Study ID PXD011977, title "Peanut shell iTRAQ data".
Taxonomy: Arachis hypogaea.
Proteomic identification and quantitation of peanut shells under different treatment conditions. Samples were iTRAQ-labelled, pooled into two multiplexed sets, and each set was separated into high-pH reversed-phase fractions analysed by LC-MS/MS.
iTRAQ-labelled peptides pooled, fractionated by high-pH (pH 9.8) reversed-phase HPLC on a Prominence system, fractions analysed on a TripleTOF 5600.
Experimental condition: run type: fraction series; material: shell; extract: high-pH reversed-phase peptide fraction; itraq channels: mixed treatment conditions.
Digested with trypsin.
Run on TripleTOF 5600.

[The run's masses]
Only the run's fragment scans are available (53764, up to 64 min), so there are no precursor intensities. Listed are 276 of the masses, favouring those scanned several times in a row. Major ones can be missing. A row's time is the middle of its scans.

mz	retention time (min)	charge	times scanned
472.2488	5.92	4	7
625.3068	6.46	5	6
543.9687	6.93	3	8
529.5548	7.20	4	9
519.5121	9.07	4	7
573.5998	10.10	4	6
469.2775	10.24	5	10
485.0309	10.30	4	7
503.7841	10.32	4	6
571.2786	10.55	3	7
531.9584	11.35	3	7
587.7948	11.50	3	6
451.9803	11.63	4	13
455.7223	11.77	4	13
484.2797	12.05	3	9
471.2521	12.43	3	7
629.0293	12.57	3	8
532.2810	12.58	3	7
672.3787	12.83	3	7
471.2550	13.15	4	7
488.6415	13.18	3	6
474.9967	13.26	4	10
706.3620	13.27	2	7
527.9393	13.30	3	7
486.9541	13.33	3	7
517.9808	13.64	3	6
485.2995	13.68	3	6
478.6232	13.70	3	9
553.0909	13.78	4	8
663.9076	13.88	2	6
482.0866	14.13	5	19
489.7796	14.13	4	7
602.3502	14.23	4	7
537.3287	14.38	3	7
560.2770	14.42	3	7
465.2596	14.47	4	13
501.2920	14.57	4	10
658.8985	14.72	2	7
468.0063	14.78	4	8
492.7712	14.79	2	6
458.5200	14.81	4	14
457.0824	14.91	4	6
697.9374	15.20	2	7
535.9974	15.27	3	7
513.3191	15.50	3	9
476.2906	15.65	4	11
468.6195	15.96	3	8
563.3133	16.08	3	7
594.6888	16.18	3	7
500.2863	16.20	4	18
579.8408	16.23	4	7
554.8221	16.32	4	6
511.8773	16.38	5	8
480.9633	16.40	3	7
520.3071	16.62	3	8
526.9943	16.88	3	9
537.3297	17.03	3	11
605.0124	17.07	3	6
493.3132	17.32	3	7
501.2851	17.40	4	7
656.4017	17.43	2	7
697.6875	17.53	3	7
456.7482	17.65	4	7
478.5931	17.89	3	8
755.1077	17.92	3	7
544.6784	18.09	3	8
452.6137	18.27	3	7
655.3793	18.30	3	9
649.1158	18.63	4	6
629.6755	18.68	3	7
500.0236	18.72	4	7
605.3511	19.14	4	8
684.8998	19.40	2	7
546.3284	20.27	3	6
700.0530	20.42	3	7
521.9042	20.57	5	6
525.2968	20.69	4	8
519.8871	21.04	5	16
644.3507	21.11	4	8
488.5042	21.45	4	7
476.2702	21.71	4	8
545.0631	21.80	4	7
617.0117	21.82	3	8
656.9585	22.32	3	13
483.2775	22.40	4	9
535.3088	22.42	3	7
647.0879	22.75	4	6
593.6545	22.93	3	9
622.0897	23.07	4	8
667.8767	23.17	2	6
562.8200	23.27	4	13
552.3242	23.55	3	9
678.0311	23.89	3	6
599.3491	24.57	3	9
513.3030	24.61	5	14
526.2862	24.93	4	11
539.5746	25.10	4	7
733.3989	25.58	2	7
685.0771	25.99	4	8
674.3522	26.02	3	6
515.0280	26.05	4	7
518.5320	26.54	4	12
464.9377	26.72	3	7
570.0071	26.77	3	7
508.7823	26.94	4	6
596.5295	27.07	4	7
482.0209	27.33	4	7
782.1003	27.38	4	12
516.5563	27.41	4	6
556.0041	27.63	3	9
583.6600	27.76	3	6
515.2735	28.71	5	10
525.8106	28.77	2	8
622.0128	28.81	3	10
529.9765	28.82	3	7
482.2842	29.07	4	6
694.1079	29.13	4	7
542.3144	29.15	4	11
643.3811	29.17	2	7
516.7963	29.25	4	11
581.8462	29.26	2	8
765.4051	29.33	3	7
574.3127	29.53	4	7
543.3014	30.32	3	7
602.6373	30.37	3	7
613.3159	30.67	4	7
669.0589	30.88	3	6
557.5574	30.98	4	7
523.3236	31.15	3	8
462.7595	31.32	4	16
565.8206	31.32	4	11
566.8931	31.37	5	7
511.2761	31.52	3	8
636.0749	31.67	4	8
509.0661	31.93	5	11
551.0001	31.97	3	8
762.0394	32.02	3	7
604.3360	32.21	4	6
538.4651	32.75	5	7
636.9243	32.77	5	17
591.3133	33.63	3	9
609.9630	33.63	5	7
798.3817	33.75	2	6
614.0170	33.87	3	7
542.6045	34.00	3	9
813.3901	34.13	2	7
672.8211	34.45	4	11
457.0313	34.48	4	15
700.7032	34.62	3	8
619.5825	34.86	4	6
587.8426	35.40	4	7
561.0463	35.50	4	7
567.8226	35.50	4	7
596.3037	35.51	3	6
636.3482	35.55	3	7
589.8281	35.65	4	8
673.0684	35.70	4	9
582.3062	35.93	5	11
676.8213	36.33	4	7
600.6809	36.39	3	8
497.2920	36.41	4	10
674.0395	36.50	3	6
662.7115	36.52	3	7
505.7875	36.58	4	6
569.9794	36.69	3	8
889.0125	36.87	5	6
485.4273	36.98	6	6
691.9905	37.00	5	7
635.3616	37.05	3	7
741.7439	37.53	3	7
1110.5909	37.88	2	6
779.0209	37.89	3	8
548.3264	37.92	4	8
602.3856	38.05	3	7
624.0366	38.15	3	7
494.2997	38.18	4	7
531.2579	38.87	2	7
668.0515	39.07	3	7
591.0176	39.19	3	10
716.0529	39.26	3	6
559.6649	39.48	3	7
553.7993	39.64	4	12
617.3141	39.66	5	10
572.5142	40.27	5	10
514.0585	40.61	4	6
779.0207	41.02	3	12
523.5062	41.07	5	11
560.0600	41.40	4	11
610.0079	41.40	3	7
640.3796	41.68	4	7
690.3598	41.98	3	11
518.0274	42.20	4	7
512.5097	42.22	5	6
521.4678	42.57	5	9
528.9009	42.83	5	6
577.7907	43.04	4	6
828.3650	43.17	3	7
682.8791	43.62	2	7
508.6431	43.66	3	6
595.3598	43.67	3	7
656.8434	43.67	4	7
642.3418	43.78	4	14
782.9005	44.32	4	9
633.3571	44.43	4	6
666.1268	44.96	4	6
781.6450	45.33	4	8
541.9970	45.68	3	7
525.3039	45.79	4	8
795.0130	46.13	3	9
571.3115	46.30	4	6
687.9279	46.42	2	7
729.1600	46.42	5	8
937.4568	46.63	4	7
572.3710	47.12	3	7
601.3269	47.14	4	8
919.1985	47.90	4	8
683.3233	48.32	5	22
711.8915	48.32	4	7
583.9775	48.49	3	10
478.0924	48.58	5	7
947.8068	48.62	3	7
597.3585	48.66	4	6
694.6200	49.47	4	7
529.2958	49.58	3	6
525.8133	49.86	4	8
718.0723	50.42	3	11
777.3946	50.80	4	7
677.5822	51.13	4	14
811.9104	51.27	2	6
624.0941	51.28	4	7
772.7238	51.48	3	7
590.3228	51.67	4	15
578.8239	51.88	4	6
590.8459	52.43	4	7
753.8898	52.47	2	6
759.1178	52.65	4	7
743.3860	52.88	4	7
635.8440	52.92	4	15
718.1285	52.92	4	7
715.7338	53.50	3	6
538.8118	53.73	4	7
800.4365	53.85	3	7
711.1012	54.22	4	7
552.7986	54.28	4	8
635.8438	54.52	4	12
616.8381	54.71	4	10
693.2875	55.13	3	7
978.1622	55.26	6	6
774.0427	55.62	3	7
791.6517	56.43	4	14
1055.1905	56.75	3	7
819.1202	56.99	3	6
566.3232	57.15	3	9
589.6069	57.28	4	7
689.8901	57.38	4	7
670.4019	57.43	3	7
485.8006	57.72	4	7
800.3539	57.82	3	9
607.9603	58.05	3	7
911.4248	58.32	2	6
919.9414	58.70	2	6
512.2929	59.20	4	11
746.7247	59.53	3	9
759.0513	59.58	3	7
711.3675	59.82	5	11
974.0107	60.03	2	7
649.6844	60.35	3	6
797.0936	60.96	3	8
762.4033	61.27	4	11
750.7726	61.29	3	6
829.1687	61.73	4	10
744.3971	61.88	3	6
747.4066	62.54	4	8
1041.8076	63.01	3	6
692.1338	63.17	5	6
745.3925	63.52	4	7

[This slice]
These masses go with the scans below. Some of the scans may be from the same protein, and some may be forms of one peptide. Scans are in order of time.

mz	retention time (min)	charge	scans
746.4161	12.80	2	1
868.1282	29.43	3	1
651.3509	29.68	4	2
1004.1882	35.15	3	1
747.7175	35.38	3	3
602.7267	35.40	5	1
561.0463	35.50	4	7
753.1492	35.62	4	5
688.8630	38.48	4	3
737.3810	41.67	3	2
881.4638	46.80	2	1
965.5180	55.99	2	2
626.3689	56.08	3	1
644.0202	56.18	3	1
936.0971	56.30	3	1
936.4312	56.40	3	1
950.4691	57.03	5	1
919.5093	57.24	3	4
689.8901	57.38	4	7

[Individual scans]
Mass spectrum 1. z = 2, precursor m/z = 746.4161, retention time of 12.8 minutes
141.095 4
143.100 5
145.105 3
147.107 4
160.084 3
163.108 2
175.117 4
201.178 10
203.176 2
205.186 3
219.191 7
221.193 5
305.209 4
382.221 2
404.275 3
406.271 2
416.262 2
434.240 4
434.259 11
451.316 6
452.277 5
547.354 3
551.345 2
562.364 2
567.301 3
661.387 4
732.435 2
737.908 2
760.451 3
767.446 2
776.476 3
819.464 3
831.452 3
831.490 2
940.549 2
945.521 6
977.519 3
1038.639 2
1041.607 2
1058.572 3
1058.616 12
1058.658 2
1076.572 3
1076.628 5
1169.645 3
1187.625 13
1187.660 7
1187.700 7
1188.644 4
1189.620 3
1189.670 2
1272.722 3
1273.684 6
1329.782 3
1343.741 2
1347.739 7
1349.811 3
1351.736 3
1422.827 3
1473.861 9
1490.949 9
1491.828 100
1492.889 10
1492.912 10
Peak annotations:
  175.117 y1
  416.262 y3
  831.452 y8
  945.521 y9
  1058.616 y10
  434.259 b1
  661.387 b3
  819.464 b5
  977.519 b7
  1076.572 b8
  1189.670 b9
  1058.572 b8-18
  737.908 prec-17^2
Top candidate: (itraq8)-ELNASSAVLQR [high]
Source protein: NAD-dependent epimerase/dehydratase domain-containing protein (Ahy_B04g069743, A0A444ZDF2)

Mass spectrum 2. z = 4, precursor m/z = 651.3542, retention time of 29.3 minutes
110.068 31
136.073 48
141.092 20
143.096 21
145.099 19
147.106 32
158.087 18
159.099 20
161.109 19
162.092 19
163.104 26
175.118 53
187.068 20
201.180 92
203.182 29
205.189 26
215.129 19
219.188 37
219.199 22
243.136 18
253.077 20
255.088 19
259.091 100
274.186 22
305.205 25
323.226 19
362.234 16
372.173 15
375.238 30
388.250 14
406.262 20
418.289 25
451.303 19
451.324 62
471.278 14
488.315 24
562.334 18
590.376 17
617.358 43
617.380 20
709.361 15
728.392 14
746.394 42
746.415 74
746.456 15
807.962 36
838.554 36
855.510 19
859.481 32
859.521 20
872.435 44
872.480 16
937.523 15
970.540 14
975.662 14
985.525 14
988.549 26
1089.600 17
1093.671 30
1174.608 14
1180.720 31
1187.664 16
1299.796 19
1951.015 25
Peak annotations:
  175.118 y1
  274.186 y2
  375.238 y3
  488.315 y4
  617.358 y5
  746.394 y6
  859.481 y7
  988.549 y8
  1174.608 y10
  406.262 b1
  838.554 b2
  1093.671 b5
  1180.720 b6
  807.962 b10^2
  872.480 b11^2
  728.392 y6-18
  970.540 y8-18
  372.173 internal EEI
Top candidate: (itraq8)-TK(itraq8)PSASFTGEEIEELTVR [high]
Source protein: malate dehydrogenase (Ahy_B01g056877, A0A445AZS1)

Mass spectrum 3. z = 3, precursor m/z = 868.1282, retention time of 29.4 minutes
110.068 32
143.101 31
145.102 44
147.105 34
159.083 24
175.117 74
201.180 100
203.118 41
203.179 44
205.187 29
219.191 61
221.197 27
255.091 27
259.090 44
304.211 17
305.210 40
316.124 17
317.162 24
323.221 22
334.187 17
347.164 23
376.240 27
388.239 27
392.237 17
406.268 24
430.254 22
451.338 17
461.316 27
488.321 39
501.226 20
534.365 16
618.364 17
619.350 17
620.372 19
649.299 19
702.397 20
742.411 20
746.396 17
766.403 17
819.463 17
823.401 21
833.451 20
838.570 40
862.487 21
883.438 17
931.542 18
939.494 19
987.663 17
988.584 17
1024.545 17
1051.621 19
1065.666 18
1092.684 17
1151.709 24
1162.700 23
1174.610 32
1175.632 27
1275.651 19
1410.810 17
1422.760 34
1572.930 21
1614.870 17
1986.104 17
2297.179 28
Same neutral mass as scan 2, at another charge and at about the same time. Recurring here: scan 2's b1, b2, y1, y4, y6 and y10.
Peak annotations:
  175.117 y1
  488.321 y4
  746.396 y6
  430.254 y7^2
  1174.610 y10
  1275.651 y11
  406.268 b1
  838.570 b2
  1614.870 b10
  1986.104 b13
  1162.700 b6-18
  1410.810 b8-18
  862.487 prec-17^3
Top candidate: (itraq8)-TK(itraq8)PSASFTGEEIEELTVR [high]
Source protein: malate dehydrogenase (Ahy_B01g056877, A0A445AZS1)

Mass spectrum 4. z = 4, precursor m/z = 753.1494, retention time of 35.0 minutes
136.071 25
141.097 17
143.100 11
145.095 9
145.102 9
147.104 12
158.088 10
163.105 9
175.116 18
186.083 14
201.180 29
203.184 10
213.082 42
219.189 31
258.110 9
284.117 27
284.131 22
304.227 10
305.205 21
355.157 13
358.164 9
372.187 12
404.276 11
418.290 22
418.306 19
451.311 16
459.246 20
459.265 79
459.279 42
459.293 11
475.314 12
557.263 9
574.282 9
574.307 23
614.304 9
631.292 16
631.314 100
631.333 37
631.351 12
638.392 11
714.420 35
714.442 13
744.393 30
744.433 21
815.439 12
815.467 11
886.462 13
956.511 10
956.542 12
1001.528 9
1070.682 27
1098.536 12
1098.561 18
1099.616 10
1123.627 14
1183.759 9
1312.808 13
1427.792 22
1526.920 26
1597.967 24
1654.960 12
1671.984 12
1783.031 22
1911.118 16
Peak annotations:
  175.116 y1
  459.265 y5
  631.314 y7
  744.393 y8
  815.439 y9
  886.462 y10
  1098.561 y12
  614.304 y13^2
  418.290 b1
  475.314 b2
  638.392 b3
  1070.682 b4
  1183.759 b5
  1312.808 b6
  714.420 b7^2
  1526.920 b8
  1597.967 b9
  1654.960 b10
  1783.031 b11
  956.542 b12^2
  557.263 y6-17
  258.110 internal QE
Top candidate: (itraq8)-LGYK(itraq8)LEDVAGQEPDAALGN(deam)GGLGR [high]
Source protein: Alpha-1,4 glucan phosphorylase (Ahy_A10g047551, A0A445B2U3)

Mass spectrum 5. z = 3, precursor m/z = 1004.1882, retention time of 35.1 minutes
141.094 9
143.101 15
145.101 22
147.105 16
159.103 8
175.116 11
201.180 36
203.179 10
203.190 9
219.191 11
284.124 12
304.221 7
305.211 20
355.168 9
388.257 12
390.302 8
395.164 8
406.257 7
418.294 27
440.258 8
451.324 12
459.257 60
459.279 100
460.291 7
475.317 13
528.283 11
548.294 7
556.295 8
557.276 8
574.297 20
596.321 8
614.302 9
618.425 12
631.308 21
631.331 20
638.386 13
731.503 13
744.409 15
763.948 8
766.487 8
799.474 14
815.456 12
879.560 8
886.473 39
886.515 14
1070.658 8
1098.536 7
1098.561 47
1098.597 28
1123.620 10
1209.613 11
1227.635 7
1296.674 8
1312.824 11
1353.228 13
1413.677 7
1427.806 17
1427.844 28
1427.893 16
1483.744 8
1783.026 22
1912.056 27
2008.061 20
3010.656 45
Peak annotations:
  175.116 y1
  574.297 y6
  631.308 y7
  744.409 y8
  886.473 y10
  1098.561 y12
  614.302 y13^2
  1296.674 y23^2
  418.294 b1
  475.317 b2
  638.386 b3
  1312.824 b6
  1427.844 b7
  763.948 b8^2
  799.474 b9^2
  1783.026 b11
  1912.056 b12
  557.276 y6-17
  390.302 a1
  284.124 internal PDA
  305.211 whole tag
Top candidate: (itraq8)-LGYK(itraq8)LEDVAGQEPDAALGN(deam)GGLGR isolated at M+1 [medium]; (itraq8)-LGYK(itraq8)LEDVAGQ(deam)EPDAALGN(deam)GGLGR [very low]
Deamidation and a 13C precursor both add about 1 Da.
Source protein: Alpha-1,4 glucan phosphorylase (Ahy_A10g047551, A0A445B2U3)

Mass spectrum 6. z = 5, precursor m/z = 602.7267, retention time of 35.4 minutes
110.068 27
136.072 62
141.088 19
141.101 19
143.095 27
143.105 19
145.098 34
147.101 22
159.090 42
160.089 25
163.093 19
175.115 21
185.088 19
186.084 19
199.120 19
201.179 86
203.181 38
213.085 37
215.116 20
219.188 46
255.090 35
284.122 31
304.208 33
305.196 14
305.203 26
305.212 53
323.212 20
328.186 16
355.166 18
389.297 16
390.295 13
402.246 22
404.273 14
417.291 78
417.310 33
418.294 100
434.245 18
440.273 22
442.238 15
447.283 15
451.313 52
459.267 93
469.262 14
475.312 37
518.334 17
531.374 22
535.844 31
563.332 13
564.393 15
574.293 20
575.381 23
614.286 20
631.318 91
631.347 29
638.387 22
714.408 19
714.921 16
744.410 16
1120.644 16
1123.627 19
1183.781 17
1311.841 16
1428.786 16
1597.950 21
Same neutral mass as scan 4, at another charge and at about the same time. The peaks in common include that scan's b2, b3, b5, b7^2, b9, y5, y7 and y8.
Peak annotations:
  402.246 y4
  459.267 y5
  574.293 y6
  631.318 y7
  744.410 y8
  418.294 b1
  475.312 b2
  638.387 b3
  535.844 b4^2
  1183.781 b5
  714.408 b7^2
  1597.950 b9
  215.116 y2-17
  442.238 y5-17
  614.286 y7-17
  390.295 a1
  284.122 internal PDA
  305.212 whole tag
Top candidate: (itraq8)-LGYK(itraq8)LEDVAGQEPDAALGN(deam)GGLGR [high]
Source protein: Alpha-1,4 glucan phosphorylase (Ahy_A10g047551, A0A445B2U3)

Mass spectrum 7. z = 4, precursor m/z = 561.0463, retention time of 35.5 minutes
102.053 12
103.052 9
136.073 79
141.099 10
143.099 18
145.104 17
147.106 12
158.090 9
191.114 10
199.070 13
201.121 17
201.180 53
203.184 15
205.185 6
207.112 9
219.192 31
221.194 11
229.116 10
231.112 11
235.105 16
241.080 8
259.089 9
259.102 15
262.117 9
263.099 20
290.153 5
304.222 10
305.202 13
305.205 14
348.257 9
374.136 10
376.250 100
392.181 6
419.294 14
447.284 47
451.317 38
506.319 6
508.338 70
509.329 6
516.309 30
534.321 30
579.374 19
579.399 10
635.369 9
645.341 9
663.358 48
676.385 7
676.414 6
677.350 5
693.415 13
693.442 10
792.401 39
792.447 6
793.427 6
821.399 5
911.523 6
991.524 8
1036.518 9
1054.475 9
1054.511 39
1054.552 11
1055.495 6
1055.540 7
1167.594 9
Peak annotations:
  451.317 y1
  508.338 y2
  579.374 y3
  693.415 y4
  911.523 y6
  376.250 b1
  447.284 b2
  534.321 b3
  663.358 b4
  792.401 b5
  1054.511 b7
  1167.594 b8
  676.385 y4-17
  516.309 b3-18
  645.341 b4-18
  348.257 a1
  419.294 a2
  506.319 a3
  635.369 a4
  201.121 internal DL-28
  207.112 internal YA-28
  229.116 internal DL
  235.105 internal YA
  262.117 internal FN
  263.099 internal FD
  392.181 internal DLY
  136.073 imm Y
Top candidate: (itraq8)-AASEEFDLYAFNAGK(itraq8) [high]
Source protein: Alpha-1,4 glucan phosphorylase (Ahy_A10g047551, A0A445B2U3)

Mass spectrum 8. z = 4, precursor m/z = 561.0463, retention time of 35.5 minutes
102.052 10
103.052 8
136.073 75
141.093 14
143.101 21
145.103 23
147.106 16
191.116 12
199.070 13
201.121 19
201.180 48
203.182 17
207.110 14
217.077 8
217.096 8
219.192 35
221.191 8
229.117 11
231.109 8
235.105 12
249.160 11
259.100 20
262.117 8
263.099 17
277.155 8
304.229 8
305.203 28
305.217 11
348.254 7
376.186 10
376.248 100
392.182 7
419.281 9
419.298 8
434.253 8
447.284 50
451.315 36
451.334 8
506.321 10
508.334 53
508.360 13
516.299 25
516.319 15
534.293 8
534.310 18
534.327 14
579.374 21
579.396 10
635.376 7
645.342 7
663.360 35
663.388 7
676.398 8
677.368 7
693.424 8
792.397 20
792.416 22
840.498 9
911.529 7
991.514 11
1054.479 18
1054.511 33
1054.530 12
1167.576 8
The same precursor as scan 7 and at about the same time. Shared peaks include that scan's b5, b7, b8, y1, y2, y3, y4 and y6.
Peak annotations:
  451.315 y1
  508.334 y2
  579.374 y3
  693.424 y4
  840.498 y5
  911.529 y6
  376.248 b1
  447.284 b2
  534.327 b3
  663.360 b4
  792.397 b5
  1054.511 b7
  1167.576 b8
  676.398 y4-17
  516.299 b3-18
  645.342 b4-18
  348.254 a1
  419.298 a2
  506.321 a3
  201.121 internal DL-28
  207.110 internal YA-28
  229.117 internal DL
  235.105 internal YA
  249.160 internal LY-28
  262.117 internal FN
  263.099 internal FD
  277.155 internal LY
  376.186 internal FDL
  392.182 internal DLY
  136.073 imm Y
Top candidate: (itraq8)-AASEEFDLYAFNAGK(itraq8) [high]
Source protein: Alpha-1,4 glucan phosphorylase (Ahy_A10g047551, A0A445B2U3)

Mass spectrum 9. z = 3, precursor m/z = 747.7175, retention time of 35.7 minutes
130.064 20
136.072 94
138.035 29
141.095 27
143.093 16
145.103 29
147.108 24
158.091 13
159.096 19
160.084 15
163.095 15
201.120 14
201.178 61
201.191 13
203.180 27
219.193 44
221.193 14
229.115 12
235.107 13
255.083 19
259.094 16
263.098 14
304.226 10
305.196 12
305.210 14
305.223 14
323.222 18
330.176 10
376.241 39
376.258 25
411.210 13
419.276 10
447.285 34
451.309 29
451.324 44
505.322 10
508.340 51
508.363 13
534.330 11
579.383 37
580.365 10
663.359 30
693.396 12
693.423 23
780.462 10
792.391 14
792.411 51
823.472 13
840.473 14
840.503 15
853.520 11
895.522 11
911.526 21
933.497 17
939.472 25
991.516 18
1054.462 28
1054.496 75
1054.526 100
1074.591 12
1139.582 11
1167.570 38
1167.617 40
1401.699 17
Same neutral mass as scan 7, at another charge and at about the same time. Recurring here: scan 7's b5, b7, b8, y1, y2, y3, y4 and y6.
Peak annotations:
  451.324 y1
  508.340 y2
  579.383 y3
  693.423 y4
  840.473 y5
  911.526 y6
  1074.591 y7
  447.285 b2
  663.359 b4
  792.411 b5
  939.472 b6
  1054.496 b7
  1167.570 b8
  1401.699 b10
  823.472 y5-17
Top candidate: (itraq8)-AASEEFDLYAFNAGK(itraq8) [high]
Source protein: Alpha-1,4 glucan phosphorylase (Ahy_A10g047551, A0A445B2U3)

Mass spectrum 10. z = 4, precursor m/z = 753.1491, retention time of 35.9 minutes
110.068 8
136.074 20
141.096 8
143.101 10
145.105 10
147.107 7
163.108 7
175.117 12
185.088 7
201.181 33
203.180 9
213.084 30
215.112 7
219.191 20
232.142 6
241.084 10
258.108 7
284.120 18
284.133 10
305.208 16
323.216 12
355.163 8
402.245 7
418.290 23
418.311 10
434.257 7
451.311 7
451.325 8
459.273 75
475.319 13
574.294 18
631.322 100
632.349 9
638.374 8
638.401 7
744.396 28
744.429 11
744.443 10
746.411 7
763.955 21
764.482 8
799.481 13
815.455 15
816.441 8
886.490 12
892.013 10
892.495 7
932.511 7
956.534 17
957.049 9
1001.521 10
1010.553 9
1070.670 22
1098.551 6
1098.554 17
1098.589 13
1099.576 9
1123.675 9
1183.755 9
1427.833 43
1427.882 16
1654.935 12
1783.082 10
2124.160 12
The same precursor as scan 4. Recurring here: scan 4's b5, b10, b12^2, y1, y5, y7, y8 and y12.
Peak annotations:
  175.117 y1
  232.142 y2
  402.245 y4
  459.273 y5
  574.294 y6
  631.322 y7
  744.396 y8
  886.490 y10
  1098.554 y12
  418.290 b1
  475.319 b2
  638.374 b3
  1070.670 b4
  1183.755 b5
  1427.833 b7
  763.955 b8^2
  799.481 b9^2
  1654.935 b10
  892.013 b11^2
  956.534 b12^2
  2124.160 b14
  215.112 y2-17
  213.084 internal PD
  258.108 internal QE
  355.163 internal QEP
  136.074 imm Y
Top candidate: (itraq8)-LGYK(itraq8)LEDVAGQEPDAALGN(deam)GGLGR [high]
Source protein: Alpha-1,4 glucan phosphorylase (Ahy_A10g047551, A0A445B2U3)

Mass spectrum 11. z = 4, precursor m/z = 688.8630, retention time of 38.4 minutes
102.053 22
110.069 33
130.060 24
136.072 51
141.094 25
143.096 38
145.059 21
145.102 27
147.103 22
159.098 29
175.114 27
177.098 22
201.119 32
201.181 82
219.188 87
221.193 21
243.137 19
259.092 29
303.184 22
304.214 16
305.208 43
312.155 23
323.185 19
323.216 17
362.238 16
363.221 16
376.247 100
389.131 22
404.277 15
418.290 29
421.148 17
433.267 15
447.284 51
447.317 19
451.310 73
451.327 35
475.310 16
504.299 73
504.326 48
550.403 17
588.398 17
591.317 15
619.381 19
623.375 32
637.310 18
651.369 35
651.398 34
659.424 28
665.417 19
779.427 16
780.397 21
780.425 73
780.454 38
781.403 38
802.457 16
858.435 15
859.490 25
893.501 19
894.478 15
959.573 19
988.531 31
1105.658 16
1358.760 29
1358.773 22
Peak annotations:
  451.310 y1
  665.417 y3
  802.457 y4
  859.490 y5
  988.531 y6
  1358.760 y10
  376.247 b1
  447.284 b2
  504.299 b3
  651.369 b4
  780.425 b5
  893.501 b6
  623.375 a4
  389.131 internal SGDE
  102.053 imm E
  110.069 imm H
  305.208 whole tag
Top candidate: (itraq8)-AAGFEISGDELGTIVEGHDVK(itraq8) [high]
Source protein: Calcium-transporting ATPase (Ahy_Scaffold1g106997, A0A444WU16)

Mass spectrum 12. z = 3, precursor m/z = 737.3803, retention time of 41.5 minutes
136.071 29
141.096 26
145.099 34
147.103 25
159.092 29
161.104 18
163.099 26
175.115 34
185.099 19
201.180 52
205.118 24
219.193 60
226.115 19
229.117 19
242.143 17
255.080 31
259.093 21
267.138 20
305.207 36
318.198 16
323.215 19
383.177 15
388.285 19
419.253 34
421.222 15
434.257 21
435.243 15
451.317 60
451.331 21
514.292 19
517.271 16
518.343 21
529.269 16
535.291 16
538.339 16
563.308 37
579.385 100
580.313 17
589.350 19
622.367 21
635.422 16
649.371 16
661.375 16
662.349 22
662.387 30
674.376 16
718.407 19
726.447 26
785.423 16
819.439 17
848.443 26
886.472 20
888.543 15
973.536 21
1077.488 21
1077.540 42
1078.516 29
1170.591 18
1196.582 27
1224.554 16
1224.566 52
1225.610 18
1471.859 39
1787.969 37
Peak annotations:
  451.317 y1
  579.385 y3
  726.447 y4
  434.257 b1
  563.308 b2
  848.443 b5
  1077.488 b7
  1224.566 b8
  1196.582 a8
Top candidate: (itraq8)-EEVGEDNFFLFGAK(itraq8) [high]
Source protein: Alpha-1,4 glucan phosphorylase (Ahy_A10g047551, A0A445B2U3)

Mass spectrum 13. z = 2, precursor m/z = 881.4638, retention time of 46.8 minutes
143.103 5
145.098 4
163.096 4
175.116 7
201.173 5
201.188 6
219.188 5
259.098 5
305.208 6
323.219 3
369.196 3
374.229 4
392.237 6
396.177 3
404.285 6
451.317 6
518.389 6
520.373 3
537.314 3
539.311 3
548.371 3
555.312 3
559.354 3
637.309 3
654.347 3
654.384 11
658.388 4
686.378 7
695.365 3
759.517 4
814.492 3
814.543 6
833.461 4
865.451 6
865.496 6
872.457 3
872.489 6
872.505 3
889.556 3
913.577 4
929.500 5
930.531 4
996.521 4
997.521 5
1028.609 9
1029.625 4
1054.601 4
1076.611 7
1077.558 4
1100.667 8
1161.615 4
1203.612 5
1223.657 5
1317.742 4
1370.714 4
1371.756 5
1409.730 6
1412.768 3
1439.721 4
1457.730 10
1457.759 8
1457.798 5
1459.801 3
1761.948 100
Peak annotations:
  175.116 y1
  559.354 y5
  872.489 y8
  929.500 y9
  1223.657 y11
  1370.714 y12
  392.237 b1
  539.311 b2
  686.378 b3
  833.461 b4
  1203.612 b8
  658.388 a3
  872.457 prec-18^2
  1761.948 prec
Top candidate: (itraq8)-SFFFGPSELSAIR [high]
Source protein: Benzyl alcohol O-benzoyltransferase (Ahy_B08g089998, A0A444XZD6)

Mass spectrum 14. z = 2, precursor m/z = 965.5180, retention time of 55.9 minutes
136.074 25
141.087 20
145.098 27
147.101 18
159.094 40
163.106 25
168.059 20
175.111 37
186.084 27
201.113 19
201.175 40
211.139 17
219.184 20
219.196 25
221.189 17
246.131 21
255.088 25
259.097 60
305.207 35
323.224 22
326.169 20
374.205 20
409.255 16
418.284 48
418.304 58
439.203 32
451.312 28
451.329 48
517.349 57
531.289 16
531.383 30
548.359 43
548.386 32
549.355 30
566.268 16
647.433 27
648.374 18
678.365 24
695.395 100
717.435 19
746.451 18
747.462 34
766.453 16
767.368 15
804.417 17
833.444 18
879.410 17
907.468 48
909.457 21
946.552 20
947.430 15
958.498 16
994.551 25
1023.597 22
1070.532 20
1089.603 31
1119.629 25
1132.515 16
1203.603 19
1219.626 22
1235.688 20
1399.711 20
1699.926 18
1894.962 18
Peak annotations:
  695.395 y5
  907.468 y7
  1070.532 y8
  1399.711 y11
  418.304 b1
  531.383 b2
  747.462 b4
  1023.597 b6
  1235.688 b8
  531.289 y4-17
  678.365 y5-17
  136.074 imm Y
Top candidate: (itraq8)-ILSELYPDFPIYR [high]
Source protein: NAD-dependent epimerase/dehydratase domain-containing protein (Ahy_B04g069743, A0A444ZDF2)

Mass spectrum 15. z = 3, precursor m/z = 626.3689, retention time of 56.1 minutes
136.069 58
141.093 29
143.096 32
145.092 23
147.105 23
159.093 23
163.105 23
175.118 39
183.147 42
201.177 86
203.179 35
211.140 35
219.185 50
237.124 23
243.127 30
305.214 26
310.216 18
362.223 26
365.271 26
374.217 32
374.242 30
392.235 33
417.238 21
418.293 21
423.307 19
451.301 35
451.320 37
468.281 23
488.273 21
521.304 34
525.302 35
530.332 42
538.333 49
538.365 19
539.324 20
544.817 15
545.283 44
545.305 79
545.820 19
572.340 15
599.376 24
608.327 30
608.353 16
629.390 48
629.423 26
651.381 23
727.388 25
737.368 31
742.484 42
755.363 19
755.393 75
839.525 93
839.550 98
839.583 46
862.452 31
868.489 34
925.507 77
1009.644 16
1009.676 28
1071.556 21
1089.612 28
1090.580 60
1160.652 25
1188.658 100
Peak annotations:
  175.118 y1
  417.238 y3
  530.332 y4
  629.390 y5
  742.484 y6
  839.525 y7
  1009.644 y9
  755.393 b4
  868.489 b5
  925.507 b6
  521.304 b2-18
  608.327 b3-18
  737.368 b4-18
  310.216 internal PLV
  305.214 whole tag
Top candidate: (itraq8)-SFSELGLPLVLIER [high]
Source protein: RNA helicase (Ahy_B08g091316, A0A444Y1W4)

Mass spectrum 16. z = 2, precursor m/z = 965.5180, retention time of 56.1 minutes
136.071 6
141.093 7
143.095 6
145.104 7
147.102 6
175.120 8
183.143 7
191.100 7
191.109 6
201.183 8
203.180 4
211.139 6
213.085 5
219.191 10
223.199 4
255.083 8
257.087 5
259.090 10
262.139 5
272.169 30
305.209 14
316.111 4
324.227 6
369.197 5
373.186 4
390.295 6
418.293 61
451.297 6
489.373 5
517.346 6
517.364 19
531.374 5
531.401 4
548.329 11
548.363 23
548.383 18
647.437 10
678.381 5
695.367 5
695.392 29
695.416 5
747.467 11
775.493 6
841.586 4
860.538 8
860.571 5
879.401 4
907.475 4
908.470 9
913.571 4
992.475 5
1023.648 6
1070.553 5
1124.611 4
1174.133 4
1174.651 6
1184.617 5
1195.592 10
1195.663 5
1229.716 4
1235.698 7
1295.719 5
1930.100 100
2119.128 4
The same precursor as scan 14 and at about the same time. Recurring here: scan 14's b2, b4, b8, y5, y7 and y8.
Peak annotations:
  175.120 y1
  548.329 y4
  695.392 y5
  907.475 y7
  1070.553 y8
  418.293 b1
  531.374 b2
  747.467 b4
  860.538 b5
  1235.698 b8
  390.295 a1
Top candidate: (itraq8)-ILSELYPDFPIYR [high]
Source protein: NAD-dependent epimerase/dehydratase domain-containing protein (Ahy_B04g069743, A0A444ZDF2)

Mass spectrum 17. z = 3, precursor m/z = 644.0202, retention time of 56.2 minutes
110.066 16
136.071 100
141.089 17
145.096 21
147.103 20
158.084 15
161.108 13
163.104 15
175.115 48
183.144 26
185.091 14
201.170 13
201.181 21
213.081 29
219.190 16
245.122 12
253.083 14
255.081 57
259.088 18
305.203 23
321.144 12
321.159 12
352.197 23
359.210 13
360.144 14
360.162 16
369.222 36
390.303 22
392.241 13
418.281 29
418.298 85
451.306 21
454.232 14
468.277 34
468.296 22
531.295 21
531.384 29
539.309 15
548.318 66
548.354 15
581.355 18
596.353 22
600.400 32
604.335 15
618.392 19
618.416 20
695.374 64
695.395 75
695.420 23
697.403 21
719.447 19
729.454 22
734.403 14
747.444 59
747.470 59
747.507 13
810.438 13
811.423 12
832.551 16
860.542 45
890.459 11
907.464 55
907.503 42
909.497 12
The same neutral mass as scan 14, in a different charge state and at about the same time. Shared peaks include scan 14's b1, b2, b4, y5 and y7.
Peak annotations:
  548.318 y4
  695.395 y5
  907.464 y7
  454.232 y7^2
  418.298 b1
  531.384 b2
  618.416 b3
  747.444 b4
  860.542 b5
  321.159 y2-17
  531.295 y4-17
  600.400 b3-18
  729.454 b4-18
  390.303 a1
  832.551 a5
Top candidate: (itraq8)-ILSELYPDFPIYR [high]
Source protein: NAD-dependent epimerase/dehydratase domain-containing protein (Ahy_B04g069743, A0A444ZDF2)

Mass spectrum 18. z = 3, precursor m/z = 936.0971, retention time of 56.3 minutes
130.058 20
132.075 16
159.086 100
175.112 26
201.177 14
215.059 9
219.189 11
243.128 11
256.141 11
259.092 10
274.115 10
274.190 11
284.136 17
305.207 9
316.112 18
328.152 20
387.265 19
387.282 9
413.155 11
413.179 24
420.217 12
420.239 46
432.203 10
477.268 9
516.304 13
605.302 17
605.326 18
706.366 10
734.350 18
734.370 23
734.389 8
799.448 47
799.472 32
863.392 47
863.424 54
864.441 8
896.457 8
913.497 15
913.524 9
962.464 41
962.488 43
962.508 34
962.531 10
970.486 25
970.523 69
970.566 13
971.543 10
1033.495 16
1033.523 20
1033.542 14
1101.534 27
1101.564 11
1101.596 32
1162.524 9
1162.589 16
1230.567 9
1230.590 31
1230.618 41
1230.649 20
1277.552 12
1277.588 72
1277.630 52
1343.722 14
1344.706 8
Peak annotations:
  274.190 y2
  387.265 y3
  516.304 y4
  799.448 y6
  913.497 y7
  970.523 y8
  1101.564 y9
  1230.590 y10
  1101.534 y18^2
  420.239 b1
  477.268 b2
  605.326 b3
  734.370 b4
  863.392 b5
  962.464 b6
  1033.523 b7
  1277.588 b9
  896.457 y7-17
Top candidate: (itraq8)-DGQEEVAEDWLEMGNPWEIVR [high]
Source protein: Alpha-1,4 glucan phosphorylase (Ahy_A10g047551, A0A445B2U3)

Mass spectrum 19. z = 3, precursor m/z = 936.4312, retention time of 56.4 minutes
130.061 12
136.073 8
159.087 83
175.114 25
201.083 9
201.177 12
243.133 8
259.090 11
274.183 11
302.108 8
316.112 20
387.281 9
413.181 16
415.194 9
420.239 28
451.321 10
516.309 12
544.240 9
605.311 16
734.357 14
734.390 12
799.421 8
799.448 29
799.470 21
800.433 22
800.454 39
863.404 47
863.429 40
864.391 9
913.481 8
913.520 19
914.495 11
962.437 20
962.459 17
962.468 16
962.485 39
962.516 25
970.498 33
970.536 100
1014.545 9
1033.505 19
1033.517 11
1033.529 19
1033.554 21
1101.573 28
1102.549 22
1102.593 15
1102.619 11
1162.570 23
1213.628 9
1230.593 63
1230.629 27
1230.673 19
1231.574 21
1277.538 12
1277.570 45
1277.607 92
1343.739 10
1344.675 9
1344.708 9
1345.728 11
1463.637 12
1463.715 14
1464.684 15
Peak annotations:
  274.183 y2
  516.309 y4
  799.448 y6
  913.481 y7
  970.498 y8
  1230.593 y10
  420.239 b1
  605.311 b3
  734.357 b4
  863.404 b5
  962.468 b6
  1033.505 b7
  1162.570 b8
  1277.570 b9
  1463.637 b10
  316.112 internal AED
  413.181 internal PWE
  415.194 internal DWL
  544.240 internal EDWL
  800.454 y6 isotope
Top candidate: (itraq8)-DGQEEVAEDWLEMGNPWEIVR isolated at M+1 [medium]
Source protein: Alpha-1,4 glucan phosphorylase (Ahy_A10g047551, A0A445B2U3), if the peptide is right

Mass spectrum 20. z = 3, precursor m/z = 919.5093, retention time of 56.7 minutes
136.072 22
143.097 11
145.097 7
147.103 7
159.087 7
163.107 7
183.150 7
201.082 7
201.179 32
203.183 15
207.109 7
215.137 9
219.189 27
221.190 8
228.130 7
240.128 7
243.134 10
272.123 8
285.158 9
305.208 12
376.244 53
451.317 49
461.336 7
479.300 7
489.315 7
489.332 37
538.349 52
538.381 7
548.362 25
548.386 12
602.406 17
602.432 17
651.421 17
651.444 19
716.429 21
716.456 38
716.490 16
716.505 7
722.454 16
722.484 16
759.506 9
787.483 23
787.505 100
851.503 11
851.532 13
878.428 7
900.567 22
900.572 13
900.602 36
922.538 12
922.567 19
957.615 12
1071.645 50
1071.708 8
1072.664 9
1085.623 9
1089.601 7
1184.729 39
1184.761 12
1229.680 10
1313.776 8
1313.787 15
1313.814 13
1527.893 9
Peak annotations:
  451.317 y1
  538.349 y2
  651.444 y3
  722.484 y4
  851.503 y5
  922.538 y6
  1085.623 y7
  1229.680 y9
  376.244 b1
  489.332 b2
  602.406 b3
  716.456 b4
  787.505 b5
  900.572 b6
  957.615 b7
  1071.645 b8
  1184.729 b9
  1313.776 b10
  1527.893 b12
  461.336 a2
  759.506 a5
  215.137 internal LT
  243.134 internal LE
  272.123 internal AEA
Top candidate: (itraq8)-ALLNAIGNLELTGSYAEALSK(itraq8) [high]
Source protein: Alpha-1,4 glucan phosphorylase (Ahy_A10g047551, A0A445B2U3)

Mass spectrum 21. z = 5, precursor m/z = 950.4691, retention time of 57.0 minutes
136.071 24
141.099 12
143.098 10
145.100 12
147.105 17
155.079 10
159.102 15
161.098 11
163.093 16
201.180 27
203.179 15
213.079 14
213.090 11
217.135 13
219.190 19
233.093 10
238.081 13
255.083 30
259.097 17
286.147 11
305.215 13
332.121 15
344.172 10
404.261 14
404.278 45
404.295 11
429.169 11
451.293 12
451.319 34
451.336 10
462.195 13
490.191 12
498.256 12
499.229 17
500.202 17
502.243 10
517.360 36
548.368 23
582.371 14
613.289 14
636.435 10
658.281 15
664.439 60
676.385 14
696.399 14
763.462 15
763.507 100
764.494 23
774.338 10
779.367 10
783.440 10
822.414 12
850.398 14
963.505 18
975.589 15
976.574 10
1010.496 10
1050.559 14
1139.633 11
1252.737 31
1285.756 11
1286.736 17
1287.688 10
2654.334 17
Peak annotations:
  451.319 y1
  696.399 y3
  783.440 y4
  404.278 b1
  517.360 b2
  664.439 b3
  763.507 b4
  975.589 b6
  636.435 a3
  490.191 internal PDYN
  498.256 internal PASEL
  305.215 whole tag
Top candidate: (itraq8)-VIFVPDYNVSVAEMLIPASELSQHISTAGM(ox)EASGTSNMK(itraq8) [very low]; (itraq8)-VIFVPDYNVSVAEM(ox)LIPASELSQHISTAGMEASGTSNMK(itraq8) [very low]
The peaks do not settle the modification site.
Source protein: Alpha-1,4 glucan phosphorylase (Ahy_A10g047551, A0A445B2U3), if the peptide is right

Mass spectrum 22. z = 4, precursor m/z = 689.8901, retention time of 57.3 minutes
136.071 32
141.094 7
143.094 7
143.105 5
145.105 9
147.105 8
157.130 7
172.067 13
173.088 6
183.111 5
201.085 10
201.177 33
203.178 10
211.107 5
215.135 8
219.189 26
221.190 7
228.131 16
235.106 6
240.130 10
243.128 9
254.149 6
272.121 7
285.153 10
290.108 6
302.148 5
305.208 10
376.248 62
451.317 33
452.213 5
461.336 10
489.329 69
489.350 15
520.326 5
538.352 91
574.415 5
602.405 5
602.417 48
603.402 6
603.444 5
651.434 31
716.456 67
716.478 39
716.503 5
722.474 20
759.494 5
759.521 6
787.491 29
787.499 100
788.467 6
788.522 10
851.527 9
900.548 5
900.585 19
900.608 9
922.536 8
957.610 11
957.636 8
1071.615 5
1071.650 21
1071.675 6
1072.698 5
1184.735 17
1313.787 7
Same neutral mass as scan 20, in a different charge state. Recurring here: that scan's b8, b9, b10, y1, y2, y3, y4 and y6.
Peak annotations:
  451.317 y1
  538.352 y2
  651.434 y3
  722.474 y4
  851.527 y5
  922.536 y6
  376.248 b1
  489.329 b2
  602.417 b3
  716.456 b4
  787.499 b5
  900.585 b6
  957.610 b7
  1071.650 b8
  1184.735 b9
  1313.787 b10
  461.336 a2
  574.415 a3
Top candidate: (itraq8)-ALLNAIGNLELTGSYAEALSK(itraq8) [high]
Source protein: Alpha-1,4 glucan phosphorylase (Ahy_A10g047551, A0A445B2U3)

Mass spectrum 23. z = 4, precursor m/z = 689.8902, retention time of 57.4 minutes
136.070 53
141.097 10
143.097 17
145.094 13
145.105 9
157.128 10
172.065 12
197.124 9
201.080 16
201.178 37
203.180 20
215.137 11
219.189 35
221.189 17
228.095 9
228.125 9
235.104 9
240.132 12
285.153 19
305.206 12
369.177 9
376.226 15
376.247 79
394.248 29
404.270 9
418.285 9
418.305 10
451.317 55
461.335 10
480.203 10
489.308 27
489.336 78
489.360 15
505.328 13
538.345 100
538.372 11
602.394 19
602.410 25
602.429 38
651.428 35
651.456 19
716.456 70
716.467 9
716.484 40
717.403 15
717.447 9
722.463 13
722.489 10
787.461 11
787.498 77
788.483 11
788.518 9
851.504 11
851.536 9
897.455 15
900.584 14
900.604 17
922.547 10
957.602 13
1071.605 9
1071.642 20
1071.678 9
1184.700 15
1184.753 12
Same precursor as scan 22 and at about the same time. Recurring here: scan 22's b7, b8, b9, y1, y2, y3, y4 and y6.
Peak annotations:
  451.317 y1
  538.345 y2
  651.428 y3
  722.463 y4
  851.504 y5
  922.547 y6
  376.247 b1
  489.336 b2
  602.410 b3
  716.456 b4
  787.498 b5
  900.584 b6
  957.602 b7
  1071.642 b8
  1184.753 b9
  461.335 a2
  215.137 internal LT
  285.153 internal IGN
Top candidate: (itraq8)-ALLNAIGNLELTGSYAEALSK(itraq8) [high]
Source protein: Alpha-1,4 glucan phosphorylase (Ahy_A10g047551, A0A445B2U3)

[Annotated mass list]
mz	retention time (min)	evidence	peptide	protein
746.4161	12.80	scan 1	(itraq8)-ELNASSAVLQR	NAD-dependent epimerase/dehydratase domain-containing protein (A0A444ZDF2)
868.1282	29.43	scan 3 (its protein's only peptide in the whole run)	(itraq8)-TK(itraq8)PSASFTGEEIEELTVR	malate dehydrogenase (A0A445AZS1) (rests on one peptide)
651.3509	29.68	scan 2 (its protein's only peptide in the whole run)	(itraq8)-TK(itraq8)PSASFTGEEIEELTVR	malate dehydrogenase (A0A445AZS1) (rests on one peptide)
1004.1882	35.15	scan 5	(itraq8)-LGYK(itraq8)LEDVAGQEPDAALGN(deam)GGLGR isolated at M+1 (uncertain)	Alpha-1,4 glucan phosphorylase (A0A445B2U3)
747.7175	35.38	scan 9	(itraq8)-AASEEFDLYAFNAGK(itraq8)	Alpha-1,4 glucan phosphorylase (A0A445B2U3)
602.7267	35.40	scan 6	(itraq8)-LGYK(itraq8)LEDVAGQEPDAALGN(deam)GGLGR	Alpha-1,4 glucan phosphorylase (A0A445B2U3)
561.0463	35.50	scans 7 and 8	(itraq8)-AASEEFDLYAFNAGK(itraq8)	Alpha-1,4 glucan phosphorylase (A0A445B2U3)
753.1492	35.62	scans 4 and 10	(itraq8)-LGYK(itraq8)LEDVAGQEPDAALGN(deam)GGLGR	Alpha-1,4 glucan phosphorylase (A0A445B2U3)
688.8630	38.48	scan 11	(itraq8)-AAGFEISGDELGTIVEGHDVK(itraq8)	Calcium-transporting ATPase (A0A444WU16)
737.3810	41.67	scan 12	(itraq8)-EEVGEDNFFLFGAK(itraq8)	Alpha-1,4 glucan phosphorylase (A0A445B2U3)
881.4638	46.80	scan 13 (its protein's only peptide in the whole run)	(itraq8)-SFFFGPSELSAIR	Benzyl alcohol O-benzoyltransferase (A0A444XZD6) (rests on one peptide)
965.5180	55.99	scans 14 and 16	(itraq8)-ILSELYPDFPIYR	NAD-dependent epimerase/dehydratase domain-containing protein (A0A444ZDF2)
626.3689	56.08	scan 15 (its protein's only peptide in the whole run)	(itraq8)-SFSELGLPLVLIER	RNA helicase (A0A444Y1W4) (rests on one peptide)
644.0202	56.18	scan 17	(itraq8)-ILSELYPDFPIYR	NAD-dependent epimerase/dehydratase domain-containing protein (A0A444ZDF2)
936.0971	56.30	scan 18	(itraq8)-DGQEEVAEDWLEMGNPWEIVR	Alpha-1,4 glucan phosphorylase (A0A445B2U3)
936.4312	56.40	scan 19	(itraq8)-DGQEEVAEDWLEMGNPWEIVR isolated at M+1 (uncertain)	Alpha-1,4 glucan phosphorylase (A0A445B2U3), if the peptide is right
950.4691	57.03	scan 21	(itraq8)-VIFVPDYNVSVAEMLIPASELSQHISTAGM(ox)EASGTSNMK(itraq8) (only a guess)	Alpha-1,4 glucan phosphorylase (A0A445B2U3), if the peptide is right
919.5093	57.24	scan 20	(itraq8)-ALLNAIGNLELTGSYAEALSK(itraq8)	Alpha-1,4 glucan phosphorylase (A0A445B2U3)
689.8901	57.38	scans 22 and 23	(itraq8)-ALLNAIGNLELTGSYAEALSK(itraq8)	Alpha-1,4 glucan phosphorylase (A0A445B2U3)

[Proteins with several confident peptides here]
- Scans 1, 14, 16 and 17: 2 peptides of NAD-dependent epimerase/dehydratase domain-containing protein (Ahy_B04g069743, A0A444ZDF2). These scans cover residues 206-216 and 270-282 of its 335 residues.
- Scans 4, 5, 6, 7, 8, 9, 10, 12, 18, 20, 22 and 23: 5 peptides of Alpha-1,4 glucan phosphorylase (Ahy_A10g047551, A0A445B2U3). These scans cover residues 173-217, 252-272, 328-342 and 848-861 of its 981 residues. Scans 19 and 21 may belong here too.